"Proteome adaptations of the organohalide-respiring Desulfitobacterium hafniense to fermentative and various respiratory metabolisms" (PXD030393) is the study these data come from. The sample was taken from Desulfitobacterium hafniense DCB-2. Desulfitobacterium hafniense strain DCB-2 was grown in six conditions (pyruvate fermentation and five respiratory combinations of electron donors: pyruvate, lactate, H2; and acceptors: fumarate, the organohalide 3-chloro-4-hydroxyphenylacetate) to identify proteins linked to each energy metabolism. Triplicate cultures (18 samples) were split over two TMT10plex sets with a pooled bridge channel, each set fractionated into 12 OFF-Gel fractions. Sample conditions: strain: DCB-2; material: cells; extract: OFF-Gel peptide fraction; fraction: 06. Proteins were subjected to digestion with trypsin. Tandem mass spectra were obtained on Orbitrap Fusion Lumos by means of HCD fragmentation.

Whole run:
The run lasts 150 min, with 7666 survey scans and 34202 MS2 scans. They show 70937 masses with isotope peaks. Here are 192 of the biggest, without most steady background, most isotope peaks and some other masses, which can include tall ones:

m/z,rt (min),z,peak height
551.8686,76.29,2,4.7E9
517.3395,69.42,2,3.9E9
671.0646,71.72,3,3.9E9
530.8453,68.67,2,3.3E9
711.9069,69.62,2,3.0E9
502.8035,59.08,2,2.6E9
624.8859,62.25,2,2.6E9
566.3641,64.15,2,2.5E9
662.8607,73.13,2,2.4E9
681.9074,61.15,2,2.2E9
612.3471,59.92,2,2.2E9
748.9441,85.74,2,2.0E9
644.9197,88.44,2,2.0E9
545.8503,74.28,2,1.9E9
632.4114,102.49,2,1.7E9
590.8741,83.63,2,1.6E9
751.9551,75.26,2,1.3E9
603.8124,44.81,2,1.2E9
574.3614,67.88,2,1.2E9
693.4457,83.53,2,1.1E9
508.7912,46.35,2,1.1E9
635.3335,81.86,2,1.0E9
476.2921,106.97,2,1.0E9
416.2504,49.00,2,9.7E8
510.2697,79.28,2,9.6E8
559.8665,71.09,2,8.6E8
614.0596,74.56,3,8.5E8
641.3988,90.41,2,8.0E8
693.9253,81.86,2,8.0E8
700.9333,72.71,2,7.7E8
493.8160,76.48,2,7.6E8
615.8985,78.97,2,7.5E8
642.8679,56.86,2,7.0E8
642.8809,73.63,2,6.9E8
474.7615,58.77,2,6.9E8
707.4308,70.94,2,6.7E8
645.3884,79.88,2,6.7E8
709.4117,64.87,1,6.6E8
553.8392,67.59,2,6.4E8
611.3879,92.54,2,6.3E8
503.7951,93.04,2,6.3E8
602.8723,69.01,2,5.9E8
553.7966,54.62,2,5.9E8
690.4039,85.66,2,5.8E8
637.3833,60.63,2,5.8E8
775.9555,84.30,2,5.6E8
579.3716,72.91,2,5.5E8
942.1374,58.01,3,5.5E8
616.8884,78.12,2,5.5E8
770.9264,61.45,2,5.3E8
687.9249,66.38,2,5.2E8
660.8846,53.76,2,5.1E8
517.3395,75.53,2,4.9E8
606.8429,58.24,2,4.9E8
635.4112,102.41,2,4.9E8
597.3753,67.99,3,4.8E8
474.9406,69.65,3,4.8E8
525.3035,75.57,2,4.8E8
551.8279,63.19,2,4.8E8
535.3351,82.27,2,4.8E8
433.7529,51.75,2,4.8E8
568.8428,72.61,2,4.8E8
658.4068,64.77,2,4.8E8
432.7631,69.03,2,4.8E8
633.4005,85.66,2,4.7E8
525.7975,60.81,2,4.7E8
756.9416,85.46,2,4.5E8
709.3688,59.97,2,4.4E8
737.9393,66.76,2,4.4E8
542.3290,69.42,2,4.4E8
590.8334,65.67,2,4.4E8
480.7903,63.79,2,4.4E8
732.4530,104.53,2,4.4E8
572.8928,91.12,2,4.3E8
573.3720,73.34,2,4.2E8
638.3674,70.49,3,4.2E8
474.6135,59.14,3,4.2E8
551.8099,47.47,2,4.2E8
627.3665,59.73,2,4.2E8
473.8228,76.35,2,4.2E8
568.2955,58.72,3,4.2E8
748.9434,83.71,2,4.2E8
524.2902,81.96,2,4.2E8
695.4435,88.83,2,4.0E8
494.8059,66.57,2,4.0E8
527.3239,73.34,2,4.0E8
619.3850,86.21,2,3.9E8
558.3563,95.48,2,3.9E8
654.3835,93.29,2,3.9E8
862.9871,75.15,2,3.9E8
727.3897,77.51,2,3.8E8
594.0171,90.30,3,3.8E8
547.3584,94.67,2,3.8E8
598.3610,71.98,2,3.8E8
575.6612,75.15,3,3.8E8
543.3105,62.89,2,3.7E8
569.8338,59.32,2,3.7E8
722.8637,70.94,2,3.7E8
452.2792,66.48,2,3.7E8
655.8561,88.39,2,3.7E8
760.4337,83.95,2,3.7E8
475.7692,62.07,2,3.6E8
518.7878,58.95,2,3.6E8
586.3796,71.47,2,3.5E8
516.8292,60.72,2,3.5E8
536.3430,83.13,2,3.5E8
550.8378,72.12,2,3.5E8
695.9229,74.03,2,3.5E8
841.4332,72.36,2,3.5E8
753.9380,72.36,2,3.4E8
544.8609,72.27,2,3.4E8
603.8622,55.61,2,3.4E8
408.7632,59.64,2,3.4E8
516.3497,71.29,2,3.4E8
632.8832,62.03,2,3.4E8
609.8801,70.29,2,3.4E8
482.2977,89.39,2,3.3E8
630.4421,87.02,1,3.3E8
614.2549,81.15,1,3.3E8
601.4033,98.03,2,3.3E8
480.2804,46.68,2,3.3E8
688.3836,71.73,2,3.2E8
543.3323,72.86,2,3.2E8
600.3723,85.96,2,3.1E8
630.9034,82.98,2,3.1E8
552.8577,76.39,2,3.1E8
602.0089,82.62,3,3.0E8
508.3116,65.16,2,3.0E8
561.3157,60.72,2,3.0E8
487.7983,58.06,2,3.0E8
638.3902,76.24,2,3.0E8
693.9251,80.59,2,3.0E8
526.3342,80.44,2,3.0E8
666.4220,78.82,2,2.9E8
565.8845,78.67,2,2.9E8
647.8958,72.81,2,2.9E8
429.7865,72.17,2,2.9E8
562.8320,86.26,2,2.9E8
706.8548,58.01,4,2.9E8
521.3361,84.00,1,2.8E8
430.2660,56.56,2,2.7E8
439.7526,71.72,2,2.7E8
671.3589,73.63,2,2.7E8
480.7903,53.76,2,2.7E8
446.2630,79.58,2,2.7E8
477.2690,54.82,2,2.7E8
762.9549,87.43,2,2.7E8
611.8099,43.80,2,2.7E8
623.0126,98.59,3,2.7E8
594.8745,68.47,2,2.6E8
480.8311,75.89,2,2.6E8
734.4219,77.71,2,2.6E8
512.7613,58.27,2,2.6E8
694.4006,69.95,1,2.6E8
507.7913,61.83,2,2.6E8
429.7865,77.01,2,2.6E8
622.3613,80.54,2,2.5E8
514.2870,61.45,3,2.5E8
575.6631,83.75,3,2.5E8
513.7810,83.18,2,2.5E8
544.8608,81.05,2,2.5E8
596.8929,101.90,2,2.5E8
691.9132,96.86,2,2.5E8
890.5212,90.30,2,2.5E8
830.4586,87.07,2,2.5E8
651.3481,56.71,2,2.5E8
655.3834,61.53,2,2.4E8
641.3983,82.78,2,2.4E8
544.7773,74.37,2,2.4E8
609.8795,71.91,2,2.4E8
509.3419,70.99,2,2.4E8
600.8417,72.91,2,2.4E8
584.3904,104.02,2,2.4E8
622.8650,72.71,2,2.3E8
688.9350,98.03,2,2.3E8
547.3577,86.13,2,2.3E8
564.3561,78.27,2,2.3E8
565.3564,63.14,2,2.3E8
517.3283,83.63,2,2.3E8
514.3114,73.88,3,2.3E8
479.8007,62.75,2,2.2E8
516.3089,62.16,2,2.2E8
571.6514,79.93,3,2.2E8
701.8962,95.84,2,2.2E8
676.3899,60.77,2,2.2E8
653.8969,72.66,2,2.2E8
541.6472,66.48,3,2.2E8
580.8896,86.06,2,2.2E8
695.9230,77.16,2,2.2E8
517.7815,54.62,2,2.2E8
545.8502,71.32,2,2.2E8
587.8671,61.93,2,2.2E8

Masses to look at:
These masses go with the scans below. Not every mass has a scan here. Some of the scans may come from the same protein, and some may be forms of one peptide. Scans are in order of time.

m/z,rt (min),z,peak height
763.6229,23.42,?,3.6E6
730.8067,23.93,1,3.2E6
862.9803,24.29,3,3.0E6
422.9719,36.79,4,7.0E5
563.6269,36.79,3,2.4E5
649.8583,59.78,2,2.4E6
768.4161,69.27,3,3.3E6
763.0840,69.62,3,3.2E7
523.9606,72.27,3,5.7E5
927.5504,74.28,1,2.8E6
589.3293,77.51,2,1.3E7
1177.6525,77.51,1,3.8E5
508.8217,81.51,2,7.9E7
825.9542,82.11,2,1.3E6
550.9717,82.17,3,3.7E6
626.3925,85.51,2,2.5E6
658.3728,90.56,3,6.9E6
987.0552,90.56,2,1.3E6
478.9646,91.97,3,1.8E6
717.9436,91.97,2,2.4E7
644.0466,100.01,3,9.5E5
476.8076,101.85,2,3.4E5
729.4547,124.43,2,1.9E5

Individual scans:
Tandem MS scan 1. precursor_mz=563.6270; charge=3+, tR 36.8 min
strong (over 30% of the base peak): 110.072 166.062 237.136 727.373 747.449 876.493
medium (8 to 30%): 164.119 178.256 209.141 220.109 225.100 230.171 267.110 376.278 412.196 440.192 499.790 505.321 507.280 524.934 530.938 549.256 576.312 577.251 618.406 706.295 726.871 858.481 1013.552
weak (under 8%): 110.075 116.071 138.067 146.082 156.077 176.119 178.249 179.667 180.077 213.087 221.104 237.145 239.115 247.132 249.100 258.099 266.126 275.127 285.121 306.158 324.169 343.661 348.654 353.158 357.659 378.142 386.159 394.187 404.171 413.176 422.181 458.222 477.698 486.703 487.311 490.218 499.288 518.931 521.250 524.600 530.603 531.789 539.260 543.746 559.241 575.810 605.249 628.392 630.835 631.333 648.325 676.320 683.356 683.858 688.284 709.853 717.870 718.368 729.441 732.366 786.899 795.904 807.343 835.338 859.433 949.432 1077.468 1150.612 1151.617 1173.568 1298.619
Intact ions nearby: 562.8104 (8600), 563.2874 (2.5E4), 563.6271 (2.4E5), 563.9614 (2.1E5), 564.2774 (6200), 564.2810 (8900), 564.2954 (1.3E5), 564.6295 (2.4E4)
Proposed peptides:
* VHSSQHHEELEK[+229.1629] [almost certain, 99%]
Fragment ions:
110.072,imm. H
209.141,a2
225.100,internal HS
230.171,cleaved tag
237.136,b2
239.115,internal HE-CO
247.132,internal HH-CO
249.100,internal HE-H2O
266.126,internal QH
267.110,internal HE
275.127,internal HH
306.158,b3-H2O
324.169,b3
353.158,internal SQH
376.278,y1
386.159,internal HHE-H2O
404.171,internal HHE
440.192,internal HSSQ
487.311,y2-H2O
490.218,internal SQHH
505.321,y2
507.280,y6++
521.250,b5-H2O
530.603,y11+++
539.260,b5
575.810,y7++
576.312,y7++ 13C
618.406,y3
630.835,y8-H2O++
631.333,y8-H2O++ 13C
648.325,a6
676.320,b6
683.356,y9++
683.858,y9++ 13C
717.870,y10-H2O++
726.871,y10++
729.441,y4-H2O
747.449,y4
858.481,y5-H2O
876.493,y5
1013.552,y6
1150.612,y7
1151.617,y7 13C

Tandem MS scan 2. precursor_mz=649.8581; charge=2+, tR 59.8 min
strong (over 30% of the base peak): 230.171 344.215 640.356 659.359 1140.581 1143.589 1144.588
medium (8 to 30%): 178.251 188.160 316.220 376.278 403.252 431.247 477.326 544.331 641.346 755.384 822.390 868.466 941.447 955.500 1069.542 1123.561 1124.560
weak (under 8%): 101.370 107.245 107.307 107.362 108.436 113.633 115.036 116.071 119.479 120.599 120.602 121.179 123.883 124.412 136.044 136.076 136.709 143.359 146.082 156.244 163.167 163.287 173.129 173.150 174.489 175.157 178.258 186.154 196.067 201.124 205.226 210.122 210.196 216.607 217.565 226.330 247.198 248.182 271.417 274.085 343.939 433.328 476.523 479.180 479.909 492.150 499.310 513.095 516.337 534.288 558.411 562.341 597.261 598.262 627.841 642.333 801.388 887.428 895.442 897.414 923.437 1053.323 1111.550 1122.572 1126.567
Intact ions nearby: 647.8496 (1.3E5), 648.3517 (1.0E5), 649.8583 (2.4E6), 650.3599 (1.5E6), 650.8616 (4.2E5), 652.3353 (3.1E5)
Proposed peptides:
* [+229.1629]-NSLDM[+31.9898]TK[+229.1629] [highly likely, 90%]
Fragment ions:
173.129,internal SL-CO
201.124,internal SL
230.171,cleaved tag
316.220,a1
344.215,b1
376.278,y1
403.252,a2
431.247,b2
477.326,y2
479.180,internal SLDM[+31.9898]
516.337,a3
544.331,b3
640.356,y3
641.346,precursor-NH3++
642.333,b4-NH3
659.359,b4
755.384,y4
822.390,b5
868.466,y5
895.442,a6
923.437,b6
955.500,y6

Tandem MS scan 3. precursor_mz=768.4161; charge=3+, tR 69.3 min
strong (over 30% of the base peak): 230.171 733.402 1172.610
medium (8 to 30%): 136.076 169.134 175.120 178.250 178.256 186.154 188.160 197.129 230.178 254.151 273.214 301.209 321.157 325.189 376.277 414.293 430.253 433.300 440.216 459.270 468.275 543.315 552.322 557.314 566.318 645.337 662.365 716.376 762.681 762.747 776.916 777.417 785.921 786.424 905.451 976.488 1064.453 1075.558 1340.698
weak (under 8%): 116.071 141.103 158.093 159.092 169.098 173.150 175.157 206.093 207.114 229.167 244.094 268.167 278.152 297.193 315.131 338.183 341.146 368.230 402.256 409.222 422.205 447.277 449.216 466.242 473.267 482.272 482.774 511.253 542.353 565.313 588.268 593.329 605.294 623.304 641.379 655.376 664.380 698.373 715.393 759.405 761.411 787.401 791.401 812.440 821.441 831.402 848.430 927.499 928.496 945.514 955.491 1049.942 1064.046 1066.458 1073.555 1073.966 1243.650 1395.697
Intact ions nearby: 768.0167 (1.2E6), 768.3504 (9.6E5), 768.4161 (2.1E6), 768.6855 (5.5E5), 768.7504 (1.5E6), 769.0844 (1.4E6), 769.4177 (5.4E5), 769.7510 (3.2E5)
Proposed peptides:
* [+229.1629]-AEC[+57.0215]K[+229.1629]P[+15.9949]APVAGDAPVGAYR [about even, 50%]
Fragment ions:
136.076,imm. Y
141.103,internal AP-CO
158.093,y1-NH3
169.098,internal AP
169.134,internal PV-CO
175.120,y1
197.129,internal PV
230.171,cleaved tag
244.094,internal AGD
254.151,internal PVG
268.167,internal APV
273.214,a1
301.209,b1
315.131,internal AGDA
321.157,y2-NH3
325.189,internal PVAG
338.183,y2
341.146,internal GDAP
402.256,a2
409.222,y3
430.253,b2
440.216,internal PVAGD
449.216,y4-NH3
466.242,y4
511.253,internal PVAGDA
542.353,internal K[+229.1629]P[+15.9949]A
557.314,b6-H2O++
565.313,y5
566.318,b6++
645.337,y6-NH3
655.376,b8-H2O++
662.365,y6
664.380,b8++
716.376,y7-NH3
733.402,y7
762.747,precursor-NH3+++
776.916,b11-H2O++
777.417,b11-H2O++ 13C
785.921,b11++
812.440,b12-H2O++
821.441,b12++
831.402,y8-NH3
848.430,y8
905.451,y9
928.496,y16-H2O++
976.488,y10
1075.558,y11
1172.610,y12
1243.650,y13

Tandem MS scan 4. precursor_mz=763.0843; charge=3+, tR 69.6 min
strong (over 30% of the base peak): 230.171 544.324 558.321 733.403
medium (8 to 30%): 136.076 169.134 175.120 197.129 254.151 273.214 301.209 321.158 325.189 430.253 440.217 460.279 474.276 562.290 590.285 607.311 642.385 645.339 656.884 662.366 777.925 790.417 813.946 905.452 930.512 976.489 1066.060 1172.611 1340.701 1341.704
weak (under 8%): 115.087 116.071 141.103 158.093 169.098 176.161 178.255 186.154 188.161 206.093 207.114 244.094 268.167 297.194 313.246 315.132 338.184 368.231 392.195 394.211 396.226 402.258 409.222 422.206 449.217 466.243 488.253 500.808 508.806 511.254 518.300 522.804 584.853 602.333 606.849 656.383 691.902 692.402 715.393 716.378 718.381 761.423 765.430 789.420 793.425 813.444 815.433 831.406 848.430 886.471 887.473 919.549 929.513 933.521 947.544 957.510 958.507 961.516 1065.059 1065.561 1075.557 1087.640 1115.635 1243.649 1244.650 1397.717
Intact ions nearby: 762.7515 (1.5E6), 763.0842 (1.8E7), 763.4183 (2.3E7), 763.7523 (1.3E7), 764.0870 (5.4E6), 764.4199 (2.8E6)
Proposed peptides:
* [+229.1629]-AEC[+57.0215]K[+229.1629]PAPVAGDAPVGAYR [almost certain, 99%]
Fragment ions:
136.076,imm. Y
141.103,internal PA-CO
158.093,y1-NH3
169.098,internal PA
169.134,internal PV-CO
175.120,y1
197.129,internal PV
230.171,cleaved tag
244.094,internal AGD
254.151,internal PVG
268.167,internal APV
273.214,a1
301.209,b1
315.132,internal AGDA
321.158,y2-NH3
325.189,internal PVAG
338.184,y2
392.195,y3-NH3
402.258,a2
409.222,y3
430.253,b2
440.217,internal PVAGD
449.217,y4-NH3
466.243,y4
474.276,b4++
488.253,internal PVGAY
511.254,internal PVAGDA
518.300,internal C[+57.0215]K[+229.1629]
522.804,b5++
558.321,b6++
562.290,a3
590.285,b3
606.849,b7++
645.339,y6-NH3
656.383,b8++
656.884,b8++ 13C
662.366,y6
691.902,b9++
692.402,b9++ 13C
716.378,y7-NH3
733.403,y7
777.925,b11++
813.444,b12++
813.946,b12++ 13C
831.406,y8-NH3
848.430,y8
905.452,y9
919.549,a4
930.512,b4-NH3
947.544,b4
976.489,y10
1075.557,y11
1087.640,a6
1115.635,b6
1172.611,y12
1243.649,y13
1244.650,y13 13C
1340.701,y14
1341.704,y14 13C

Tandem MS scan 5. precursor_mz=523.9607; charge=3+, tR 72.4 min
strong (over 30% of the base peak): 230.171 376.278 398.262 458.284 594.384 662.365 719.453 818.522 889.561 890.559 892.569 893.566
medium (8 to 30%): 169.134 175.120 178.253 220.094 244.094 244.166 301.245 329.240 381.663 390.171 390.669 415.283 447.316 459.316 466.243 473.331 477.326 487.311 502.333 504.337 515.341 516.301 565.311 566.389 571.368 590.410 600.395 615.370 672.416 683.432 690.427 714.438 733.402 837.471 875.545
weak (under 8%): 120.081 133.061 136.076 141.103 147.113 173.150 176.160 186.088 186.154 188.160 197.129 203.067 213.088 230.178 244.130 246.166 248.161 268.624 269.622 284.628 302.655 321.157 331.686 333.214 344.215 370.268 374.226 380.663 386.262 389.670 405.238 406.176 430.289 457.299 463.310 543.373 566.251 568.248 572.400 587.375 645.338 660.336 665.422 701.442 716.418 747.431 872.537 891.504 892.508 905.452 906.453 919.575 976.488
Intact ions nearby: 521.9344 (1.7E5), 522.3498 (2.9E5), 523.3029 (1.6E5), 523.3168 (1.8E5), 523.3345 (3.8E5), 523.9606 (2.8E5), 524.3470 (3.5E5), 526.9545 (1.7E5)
Against scan 4, this peptide measures about 717.37 Da lighter. Shared peaks include that scan's y1, y4, y6, y7, y9 and y10. Moved by the same mass: that scan's b6 to 398.262 (b2 here).
Proposed peptides:
* [+229.1629]-PAPVAGDAPVGAYR [highly likely, 90%]
Fragment ions:
136.076,imm. Y
175.120,y1
230.171,cleaved tag
321.157,y2-NH3
331.686,y6++
370.268,a2
398.262,b2
466.243,y4
565.311,y5
566.389,a4
594.384,b4
645.338,y6-NH3
662.365,y6
665.422,b5
733.402,y7
837.471,b7
905.452,y9
906.453,y9 13C
976.488,y10

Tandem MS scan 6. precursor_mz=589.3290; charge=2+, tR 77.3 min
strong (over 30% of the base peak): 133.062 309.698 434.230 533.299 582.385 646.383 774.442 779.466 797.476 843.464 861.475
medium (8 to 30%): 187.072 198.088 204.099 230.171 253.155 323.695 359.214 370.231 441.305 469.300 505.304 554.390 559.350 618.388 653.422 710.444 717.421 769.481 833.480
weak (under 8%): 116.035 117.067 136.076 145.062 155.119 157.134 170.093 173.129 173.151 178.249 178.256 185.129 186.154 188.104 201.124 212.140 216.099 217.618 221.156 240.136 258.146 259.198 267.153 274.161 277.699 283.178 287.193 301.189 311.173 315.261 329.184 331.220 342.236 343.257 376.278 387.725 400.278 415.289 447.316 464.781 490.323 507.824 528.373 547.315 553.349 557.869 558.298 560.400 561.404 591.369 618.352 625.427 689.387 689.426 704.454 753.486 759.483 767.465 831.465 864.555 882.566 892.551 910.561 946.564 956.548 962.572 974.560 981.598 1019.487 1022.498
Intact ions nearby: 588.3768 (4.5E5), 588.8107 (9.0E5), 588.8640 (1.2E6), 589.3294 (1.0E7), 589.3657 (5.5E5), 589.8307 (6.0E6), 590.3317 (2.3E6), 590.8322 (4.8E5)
Proposed peptides:
* [+229.1629]-GM[+15.9949]VIAGSLAN [almost certain, 99%]
Fragment ions:
116.035,y1-NH3
117.067,internal GS-CO
133.062,y1
145.062,internal GS
157.134,internal IA-CO
173.129,internal SL-CO
185.129,internal IA
187.072,y2-NH3
198.088,internal AGS-H2O
201.124,internal SL
204.099,y2
216.099,internal AGS
230.171,cleaved tag
240.136,internal GSL-H2O
258.146,internal GSL
259.198,a1
287.193,b1
329.184,internal IAGS
370.231,b2-CH4SO
434.230,b2
469.300,b3-CH4SO
505.304,a3
533.299,b3
582.385,b4-CH4SO
618.388,a4
646.383,b4
653.422,b5-CH4SO
689.426,a5
710.444,b6-CH4SO
717.421,b5
774.442,b6
797.476,b7-CH4SO
833.480,a7
843.464,b7-H2O
861.475,b7
910.561,b8-CH4SO
946.564,a8
956.548,b8-H2O
974.560,b8
981.598,b9-CH4SO

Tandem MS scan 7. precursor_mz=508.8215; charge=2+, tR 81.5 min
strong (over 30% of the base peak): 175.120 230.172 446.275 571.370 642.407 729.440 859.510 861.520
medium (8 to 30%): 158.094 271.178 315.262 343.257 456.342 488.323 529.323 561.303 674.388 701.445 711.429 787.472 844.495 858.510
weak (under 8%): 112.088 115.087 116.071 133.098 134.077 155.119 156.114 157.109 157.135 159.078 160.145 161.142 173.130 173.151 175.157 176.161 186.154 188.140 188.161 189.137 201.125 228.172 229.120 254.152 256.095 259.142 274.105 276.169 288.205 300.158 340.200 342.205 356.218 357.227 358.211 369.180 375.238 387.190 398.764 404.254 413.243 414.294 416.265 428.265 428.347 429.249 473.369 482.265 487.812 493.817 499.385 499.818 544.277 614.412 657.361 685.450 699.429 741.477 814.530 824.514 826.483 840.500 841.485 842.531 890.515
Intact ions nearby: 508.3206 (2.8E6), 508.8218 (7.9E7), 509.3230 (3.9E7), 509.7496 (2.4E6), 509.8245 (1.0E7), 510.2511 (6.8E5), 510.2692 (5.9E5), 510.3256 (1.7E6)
Proposed peptides:
* [+229.1629]-IADLVTR [almost certain, 99%]
Fragment ions:
112.088,imm. R-NH3
157.109,y1-H2O
158.094,y1-NH3
175.120,y1
230.172,cleaved tag
259.142,y2-NH3
276.169,y2
300.158,internal ADL
315.262,a1
343.257,b1
357.227,y3-H2O
358.211,y3-NH3
375.238,y3
414.294,b2
488.323,y4
499.818,precursor-H2O++
529.323,b3
614.412,a4
642.407,b4
657.361,y6-NH3
674.388,y6
741.477,b5
814.530,a6
824.514,b6-H2O
842.531,b6

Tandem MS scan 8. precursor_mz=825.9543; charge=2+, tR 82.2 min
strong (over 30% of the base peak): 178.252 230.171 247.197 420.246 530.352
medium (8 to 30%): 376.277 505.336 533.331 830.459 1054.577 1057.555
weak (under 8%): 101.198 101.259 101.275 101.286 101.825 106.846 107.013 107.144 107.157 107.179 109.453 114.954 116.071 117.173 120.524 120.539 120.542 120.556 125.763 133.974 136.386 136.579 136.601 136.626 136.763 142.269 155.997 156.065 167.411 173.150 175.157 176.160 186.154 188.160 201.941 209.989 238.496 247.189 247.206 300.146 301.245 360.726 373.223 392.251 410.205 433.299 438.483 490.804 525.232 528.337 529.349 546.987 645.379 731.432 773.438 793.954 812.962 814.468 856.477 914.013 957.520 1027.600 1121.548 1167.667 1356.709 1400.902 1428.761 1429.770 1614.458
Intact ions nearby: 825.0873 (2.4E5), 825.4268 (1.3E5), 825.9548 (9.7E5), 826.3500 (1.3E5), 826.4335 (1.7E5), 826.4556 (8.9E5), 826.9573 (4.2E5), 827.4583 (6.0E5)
Proposed peptides:
* [+229.1629]-W[+3.9949]LPTM[+15.9949]QDPGK[+229.1629] [highly likely, 90%]
Fragment ions:
230.171,cleaved tag
376.277,y1
392.251,a1
420.246,b1
433.299,y2
505.336,a2
530.352,y3
533.331,b2
645.379,y4
731.432,b4
773.438,y5
793.954,precursor-CH4SO++
814.468,b5-CH4SO
856.477,y6-CH4SO
957.520,y7-CH4SO
1054.577,y8-CH4SO
1057.555,b7-CH4SO
1121.548,b7
1167.667,y9-CH4SO

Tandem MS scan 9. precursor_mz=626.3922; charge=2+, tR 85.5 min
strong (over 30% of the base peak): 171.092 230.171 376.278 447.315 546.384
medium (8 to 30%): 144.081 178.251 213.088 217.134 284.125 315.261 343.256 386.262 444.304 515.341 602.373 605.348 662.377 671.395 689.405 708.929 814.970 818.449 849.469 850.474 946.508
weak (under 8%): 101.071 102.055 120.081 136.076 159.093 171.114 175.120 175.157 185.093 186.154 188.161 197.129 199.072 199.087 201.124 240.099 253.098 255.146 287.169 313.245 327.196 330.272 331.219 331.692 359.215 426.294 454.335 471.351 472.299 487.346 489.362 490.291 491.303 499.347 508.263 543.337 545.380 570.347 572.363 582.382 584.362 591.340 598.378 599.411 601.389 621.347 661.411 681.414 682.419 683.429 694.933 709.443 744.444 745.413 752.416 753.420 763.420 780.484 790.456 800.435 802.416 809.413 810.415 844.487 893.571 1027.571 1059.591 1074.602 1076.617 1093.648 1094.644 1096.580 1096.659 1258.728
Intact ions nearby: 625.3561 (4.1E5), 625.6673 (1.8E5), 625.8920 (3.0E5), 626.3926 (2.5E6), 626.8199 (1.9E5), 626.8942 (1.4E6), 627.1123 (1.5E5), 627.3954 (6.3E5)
Proposed peptides:
* [+229.1629]-ELAGYLK[+229.1629] [about even, 50%]
Fragment ions:
102.055,imm. E
136.076,imm. Y
230.171,cleaved tag
331.219,a1
359.215,b1
376.278,y1
444.304,a2
471.351,y2-H2O
472.299,b2
489.362,y2
515.341,a3
543.337,b3
709.443,y4
745.413,b5-H2O
763.420,b5
780.484,y5
893.571,y6

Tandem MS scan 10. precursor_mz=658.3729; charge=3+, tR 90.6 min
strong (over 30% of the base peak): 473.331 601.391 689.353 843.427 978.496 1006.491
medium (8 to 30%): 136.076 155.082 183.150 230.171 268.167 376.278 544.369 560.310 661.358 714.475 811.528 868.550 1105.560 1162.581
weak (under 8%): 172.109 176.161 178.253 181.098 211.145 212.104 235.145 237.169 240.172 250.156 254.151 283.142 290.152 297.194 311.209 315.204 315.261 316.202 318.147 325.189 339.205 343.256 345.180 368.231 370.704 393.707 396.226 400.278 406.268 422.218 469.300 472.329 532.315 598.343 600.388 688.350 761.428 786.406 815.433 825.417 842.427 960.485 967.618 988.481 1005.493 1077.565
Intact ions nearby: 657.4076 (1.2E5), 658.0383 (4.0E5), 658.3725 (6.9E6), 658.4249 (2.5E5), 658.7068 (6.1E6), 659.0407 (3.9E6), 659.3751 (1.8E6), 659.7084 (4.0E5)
Proposed peptides:
* [+229.1629]-LGC[+57.0215]EPGYVGPIGAPK[+229.1629] [almost certain, 99%]
Fragment ions:
136.076,imm. Y
155.082,internal PG
183.150,internal PI-CO
211.145,internal PI
230.171,cleaved tag
237.169,y2++
254.151,internal VGP
268.167,internal GPI
315.261,a1
318.147,internal PGY
325.189,internal GPIG
339.205,internal PIGA
343.256,b1
376.278,y1
400.278,b2
406.268,y6++
473.331,y2
532.315,a3
544.369,y3
560.310,b3
601.391,y4
661.358,a4
689.353,b4
714.475,y5
786.406,b5
811.528,y6
815.433,a6
825.417,b6-H2O
843.427,b6
868.550,y7
967.618,y8
978.496,a7
988.481,b7-H2O
1006.491,b7
1077.565,a8
1105.560,b8
1162.581,b9

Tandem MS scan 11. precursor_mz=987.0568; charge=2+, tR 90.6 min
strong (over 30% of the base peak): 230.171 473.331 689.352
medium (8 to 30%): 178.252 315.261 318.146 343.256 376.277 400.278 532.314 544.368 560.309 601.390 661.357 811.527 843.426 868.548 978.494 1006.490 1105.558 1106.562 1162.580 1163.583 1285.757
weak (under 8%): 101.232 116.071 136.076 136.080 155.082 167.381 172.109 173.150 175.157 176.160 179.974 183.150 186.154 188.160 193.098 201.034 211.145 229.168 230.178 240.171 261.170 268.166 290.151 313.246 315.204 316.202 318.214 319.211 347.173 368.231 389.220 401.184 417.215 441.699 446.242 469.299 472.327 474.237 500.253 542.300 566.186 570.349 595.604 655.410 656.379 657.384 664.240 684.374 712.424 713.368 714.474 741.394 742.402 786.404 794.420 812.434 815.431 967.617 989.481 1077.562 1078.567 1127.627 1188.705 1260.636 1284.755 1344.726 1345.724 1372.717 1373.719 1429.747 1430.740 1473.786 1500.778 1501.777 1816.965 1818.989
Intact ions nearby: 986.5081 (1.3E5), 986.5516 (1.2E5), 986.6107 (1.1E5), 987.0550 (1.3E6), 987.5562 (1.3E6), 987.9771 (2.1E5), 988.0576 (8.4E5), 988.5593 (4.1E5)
Same neutral mass as scan 10, in a different charge state and at about the same time. The peaks in common include that scan's y1, y2, y3, y4, y5, y6, y7 and y8.
Proposed peptides:
* [+229.1629]-LGC[+57.0215]EPGYVGPIGAPK[+229.1629] [almost certain, 99%]
Fragment ions:
136.076,imm. Y
155.082,internal PG
183.150,internal PI-CO
211.145,internal PI
230.171,cleaved tag
268.166,internal GPI
315.261,a1
318.146,internal PGY
343.256,b1
376.277,y1
400.278,b2
417.215,internal PGYV
473.331,y2
474.237,internal PGYVG
532.314,a3
542.300,b3-H2O
544.368,y3
560.309,b3
601.390,y4
661.357,a4
689.352,b4
714.474,y5
786.404,b5
811.527,y6
815.431,a6
843.426,b6
868.548,y7
967.617,y8
978.494,a7
1006.490,b7
1077.562,a8
1078.567,a8 13C
1105.558,b8
1162.580,b9
1284.755,y11
1285.757,y11 13C
1344.726,a11
1372.717,b11
1429.747,b12
1500.778,b13

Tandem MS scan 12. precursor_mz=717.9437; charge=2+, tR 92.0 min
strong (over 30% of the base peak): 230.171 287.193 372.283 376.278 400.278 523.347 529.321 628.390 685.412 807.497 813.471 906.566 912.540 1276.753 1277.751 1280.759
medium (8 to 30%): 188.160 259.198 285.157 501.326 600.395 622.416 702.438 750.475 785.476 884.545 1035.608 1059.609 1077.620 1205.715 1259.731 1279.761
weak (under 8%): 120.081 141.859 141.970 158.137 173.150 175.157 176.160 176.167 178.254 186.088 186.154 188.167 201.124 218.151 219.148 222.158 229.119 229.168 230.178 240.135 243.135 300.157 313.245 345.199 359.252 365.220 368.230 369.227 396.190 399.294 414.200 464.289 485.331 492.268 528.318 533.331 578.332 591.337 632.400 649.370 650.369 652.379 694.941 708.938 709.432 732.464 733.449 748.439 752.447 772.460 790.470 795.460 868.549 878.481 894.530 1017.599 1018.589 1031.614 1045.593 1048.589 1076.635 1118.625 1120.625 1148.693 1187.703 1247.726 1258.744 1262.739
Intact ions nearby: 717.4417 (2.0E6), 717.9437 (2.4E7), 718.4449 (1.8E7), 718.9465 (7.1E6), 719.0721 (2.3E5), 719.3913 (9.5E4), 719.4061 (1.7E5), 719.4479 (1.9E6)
Proposed peptides:
* [+229.1629]-GIEVGQVFK[+229.1629] [almost certain, 99%]
Fragment ions:
120.081,imm. F
186.088,internal GQ
201.124,internal EV-CO
229.119,internal EV
230.171,cleaved tag
243.135,internal IE
259.198,a1
285.157,internal VGQ
287.193,b1
359.252,y1-NH3
372.283,a2
376.278,y1
400.278,b2
414.200,internal EVGQ
501.326,a3
523.347,y2
529.321,b3
600.395,a4
622.416,y3
628.390,b4
685.412,b5
708.938,precursor-H2O++
709.432,precursor-NH3++
732.464,y4-H2O
733.449,y4-NH3
750.475,y4
785.476,a6
790.470,y5-NH3
795.460,b6-H2O
807.497,y5
813.471,b6
884.545,a7
894.530,b7-H2O
906.566,y6
912.540,b7
1017.599,y7-H2O
1018.589,y7-NH3
1031.614,a8
1035.608,y7
1059.609,b8
1148.693,y8

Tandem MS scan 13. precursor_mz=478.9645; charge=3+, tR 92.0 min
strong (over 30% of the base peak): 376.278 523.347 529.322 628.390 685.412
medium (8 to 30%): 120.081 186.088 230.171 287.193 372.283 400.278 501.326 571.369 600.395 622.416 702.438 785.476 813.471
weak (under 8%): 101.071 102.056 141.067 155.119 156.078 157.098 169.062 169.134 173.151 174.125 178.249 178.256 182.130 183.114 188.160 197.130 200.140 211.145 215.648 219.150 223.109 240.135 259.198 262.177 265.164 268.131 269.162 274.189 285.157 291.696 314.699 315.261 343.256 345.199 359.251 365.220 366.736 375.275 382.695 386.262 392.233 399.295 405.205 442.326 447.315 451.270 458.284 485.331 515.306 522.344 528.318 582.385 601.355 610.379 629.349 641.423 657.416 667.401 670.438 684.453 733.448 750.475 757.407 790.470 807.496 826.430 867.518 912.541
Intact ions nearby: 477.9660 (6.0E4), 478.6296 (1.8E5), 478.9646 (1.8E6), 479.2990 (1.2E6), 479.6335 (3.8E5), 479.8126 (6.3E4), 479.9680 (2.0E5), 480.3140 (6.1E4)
The same neutral mass as scan 12, in a different charge state and at about the same time. The peaks in common include scan 12's b5, b6, b7, y1, y2, y3, y4 and y5.
Proposed peptides:
* [+229.1629]-GIEVGQVFK[+229.1629] [almost certain, 99%]
Fragment ions:
101.071,imm. Q
102.056,imm. E
120.081,imm. F
157.098,internal VG
186.088,internal GQ
230.171,cleaved tag
259.198,a1
262.177,y2++
285.157,internal VGQ
287.193,b1
359.251,y1-NH3
372.283,a2
376.278,y1
400.278,b2
501.326,a3
523.347,y2
529.322,b3
600.395,a4
610.379,b4-H2O
622.416,y3
628.390,b4
657.416,a5
667.401,b5-H2O
685.412,b5
733.448,y4-NH3
750.475,y4
785.476,a6
790.470,y5-NH3
807.496,y5
813.471,b6
912.541,b7

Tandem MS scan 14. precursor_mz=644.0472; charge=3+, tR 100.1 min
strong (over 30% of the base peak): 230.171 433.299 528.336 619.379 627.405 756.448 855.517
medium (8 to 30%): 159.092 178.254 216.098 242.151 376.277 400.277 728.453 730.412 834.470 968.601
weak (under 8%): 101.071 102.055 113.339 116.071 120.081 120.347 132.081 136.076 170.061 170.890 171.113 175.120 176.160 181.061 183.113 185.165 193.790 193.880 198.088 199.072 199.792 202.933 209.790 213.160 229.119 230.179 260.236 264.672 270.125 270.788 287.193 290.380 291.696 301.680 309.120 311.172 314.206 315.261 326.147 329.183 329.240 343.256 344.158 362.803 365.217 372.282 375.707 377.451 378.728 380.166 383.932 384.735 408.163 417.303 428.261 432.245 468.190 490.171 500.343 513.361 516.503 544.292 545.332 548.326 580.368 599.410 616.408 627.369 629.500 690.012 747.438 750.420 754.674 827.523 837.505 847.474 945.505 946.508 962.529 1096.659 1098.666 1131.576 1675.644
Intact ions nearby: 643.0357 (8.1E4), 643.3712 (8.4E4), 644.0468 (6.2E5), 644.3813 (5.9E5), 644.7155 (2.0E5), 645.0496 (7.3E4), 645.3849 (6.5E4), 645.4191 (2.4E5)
Proposed peptides:
* [+229.1629]-GIQVEVLQSQWGK[+229.1629] [almost certain, 99%]
Fragment ions:
101.071,imm. Q
102.055,imm. E
159.092,imm. W
185.165,internal VL-CO
198.088,internal QS-H2O
213.160,internal VL
216.098,internal QS
229.119,internal VE
230.171,cleaved tag
242.151,internal IQ
287.193,b1
301.680,y3-NH3++
311.172,internal LQS-H2O
326.147,internal QSQ-H2O
329.183,internal LQS
344.158,internal QSQ
372.282,a2
376.277,y1
400.277,b2
433.299,y2
500.343,a3
528.336,b3
599.410,a4
619.379,y3
627.405,b4
728.453,a5
730.412,y4-NH3
747.438,y4
756.448,b5
827.523,a6
834.470,y5
837.505,b6-H2O
855.517,b6
945.505,y6-NH3
946.508,y6-NH3 13C
962.529,y6
968.601,b7
1096.659,b8

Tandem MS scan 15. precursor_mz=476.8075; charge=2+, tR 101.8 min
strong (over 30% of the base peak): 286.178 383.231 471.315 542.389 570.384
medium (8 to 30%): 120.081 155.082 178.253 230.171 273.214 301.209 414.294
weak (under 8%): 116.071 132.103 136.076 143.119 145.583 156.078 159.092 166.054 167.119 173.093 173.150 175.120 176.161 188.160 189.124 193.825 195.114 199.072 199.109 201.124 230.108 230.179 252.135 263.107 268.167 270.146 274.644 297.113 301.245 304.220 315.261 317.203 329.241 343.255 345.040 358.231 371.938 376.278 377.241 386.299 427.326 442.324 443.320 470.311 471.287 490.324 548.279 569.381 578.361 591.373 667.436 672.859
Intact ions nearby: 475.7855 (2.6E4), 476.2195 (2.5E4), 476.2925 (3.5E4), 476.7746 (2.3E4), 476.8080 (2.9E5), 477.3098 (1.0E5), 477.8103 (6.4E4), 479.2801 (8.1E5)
Proposed peptides:
* [+229.1629]-AIGVPPGL [almost certain, 99%]
Fragment ions:
132.103,y1
155.082,internal PG
167.119,internal PP-CO
189.124,y2
195.114,internal PP
230.171,cleaved tag
252.135,internal PPG
268.167,y3-H2O
273.214,a1
286.178,y3
301.209,b1
383.231,y4
386.299,a2
414.294,b2
443.320,a3
471.315,b3
542.389,a4
570.384,b4
667.436,b5

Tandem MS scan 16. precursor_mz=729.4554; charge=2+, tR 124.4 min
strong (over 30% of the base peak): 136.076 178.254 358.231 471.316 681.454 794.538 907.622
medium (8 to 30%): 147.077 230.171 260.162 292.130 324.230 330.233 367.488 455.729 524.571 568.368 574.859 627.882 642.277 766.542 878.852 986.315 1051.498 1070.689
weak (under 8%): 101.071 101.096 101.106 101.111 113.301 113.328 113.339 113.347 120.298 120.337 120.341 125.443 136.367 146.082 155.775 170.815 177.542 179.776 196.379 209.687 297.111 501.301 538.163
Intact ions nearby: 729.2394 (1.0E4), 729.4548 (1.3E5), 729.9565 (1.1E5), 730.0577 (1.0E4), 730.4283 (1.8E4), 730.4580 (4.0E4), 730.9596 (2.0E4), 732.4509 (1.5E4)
Proposed peptides:
* [+229.1629]-QLPLLLYQIQ [almost certain, 99%]
Fragment ions:
101.071,imm. Q
136.076,imm. Y
147.077,y1
230.171,cleaved tag
260.162,y2
292.130,internal YQ
324.230,internal LPL
330.233,a1
358.231,b1
471.316,b2
568.368,b3
681.454,b4
766.542,a5
794.538,b5
907.622,b6
1070.689,b7

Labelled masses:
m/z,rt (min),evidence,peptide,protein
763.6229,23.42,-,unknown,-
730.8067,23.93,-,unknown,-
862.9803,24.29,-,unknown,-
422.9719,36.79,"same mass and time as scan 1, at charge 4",VHSSQHHEELEK[+229.1629],t-SNARE coiled-coil homology domain-containing protein (B8FRE1)
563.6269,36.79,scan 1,VHSSQHHEELEK[+229.1629],t-SNARE coiled-coil homology domain-containing protein (B8FRE1)
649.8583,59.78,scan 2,[+229.1629]-NSLDM[+31.9898]TK[+229.1629],Alanine--glyoxylate transaminase (B8G0A9)
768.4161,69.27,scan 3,[+229.1629]-AEC[+57.0215]K[+229.1629]P[+15.9949]APVAGDAPVGAYR (uncertain),"proS, if the peptide is right"
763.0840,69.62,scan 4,[+229.1629]-AEC[+57.0215]K[+229.1629]PAPVAGDAPVGAYR,proS
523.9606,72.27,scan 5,[+229.1629]-PAPVAGDAPVGAYR,proS
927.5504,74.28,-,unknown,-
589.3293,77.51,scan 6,[+229.1629]-GM[+15.9949]VIAGSLAN,Alanine--glyoxylate transaminase (B8G0A9)
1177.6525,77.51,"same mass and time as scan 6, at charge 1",[+229.1629]-GM[+15.9949]VIAGSLAN,Alanine--glyoxylate transaminase (B8G0A9)
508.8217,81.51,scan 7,[+229.1629]-IADLVTR,minC
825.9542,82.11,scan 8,[+229.1629]-W[+3.9949]LPTM[+15.9949]QDPGK[+229.1629],Alanine--glyoxylate transaminase (B8G0A9)
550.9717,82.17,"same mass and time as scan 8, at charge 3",[+229.1629]-W[+3.9949]LPTM[+15.9949]QDPGK[+229.1629],Alanine--glyoxylate transaminase (B8G0A9)
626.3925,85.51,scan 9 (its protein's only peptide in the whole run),[+229.1629]-ELAGYLK[+229.1629] (uncertain),"Prolyl aminopeptidase (B8FTF8), if the peptide is right (rests on one peptide)"
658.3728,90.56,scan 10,[+229.1629]-LGC[+57.0215]EPGYVGPIGAPK[+229.1629],proS
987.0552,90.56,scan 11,[+229.1629]-LGC[+57.0215]EPGYVGPIGAPK[+229.1629],proS
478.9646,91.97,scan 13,[+229.1629]-GIEVGQVFK[+229.1629],proS
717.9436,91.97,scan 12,[+229.1629]-GIEVGQVFK[+229.1629],proS
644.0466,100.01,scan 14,[+229.1629]-GIQVEVLQSQWGK[+229.1629],Alanine--glyoxylate transaminase (B8G0A9)
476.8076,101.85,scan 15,[+229.1629]-AIGVPPGL,Alanine--glyoxylate transaminase (B8G0A9)
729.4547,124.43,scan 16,[+229.1629]-QLPLLLYQIQ,proS

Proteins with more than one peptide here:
- Scans 2, 6, 8, 14 and 15: 5 peptides of Alanine--glyoxylate transaminase (Dhaf_4850, B8G0A9). These scans cover residues 41-47, 101-113, 197-204, 233-242 and 325-334 of its 390 residues.
- Scans 4, 5, 10, 11, 12, 13 and 16: 5 peptides of Proline--tRNA ligase (proS, B8FR28). These scans cover residues 127-136, 237-254, 328-342 and 407-415 of its 575 residues. Scan 3 may belong here too.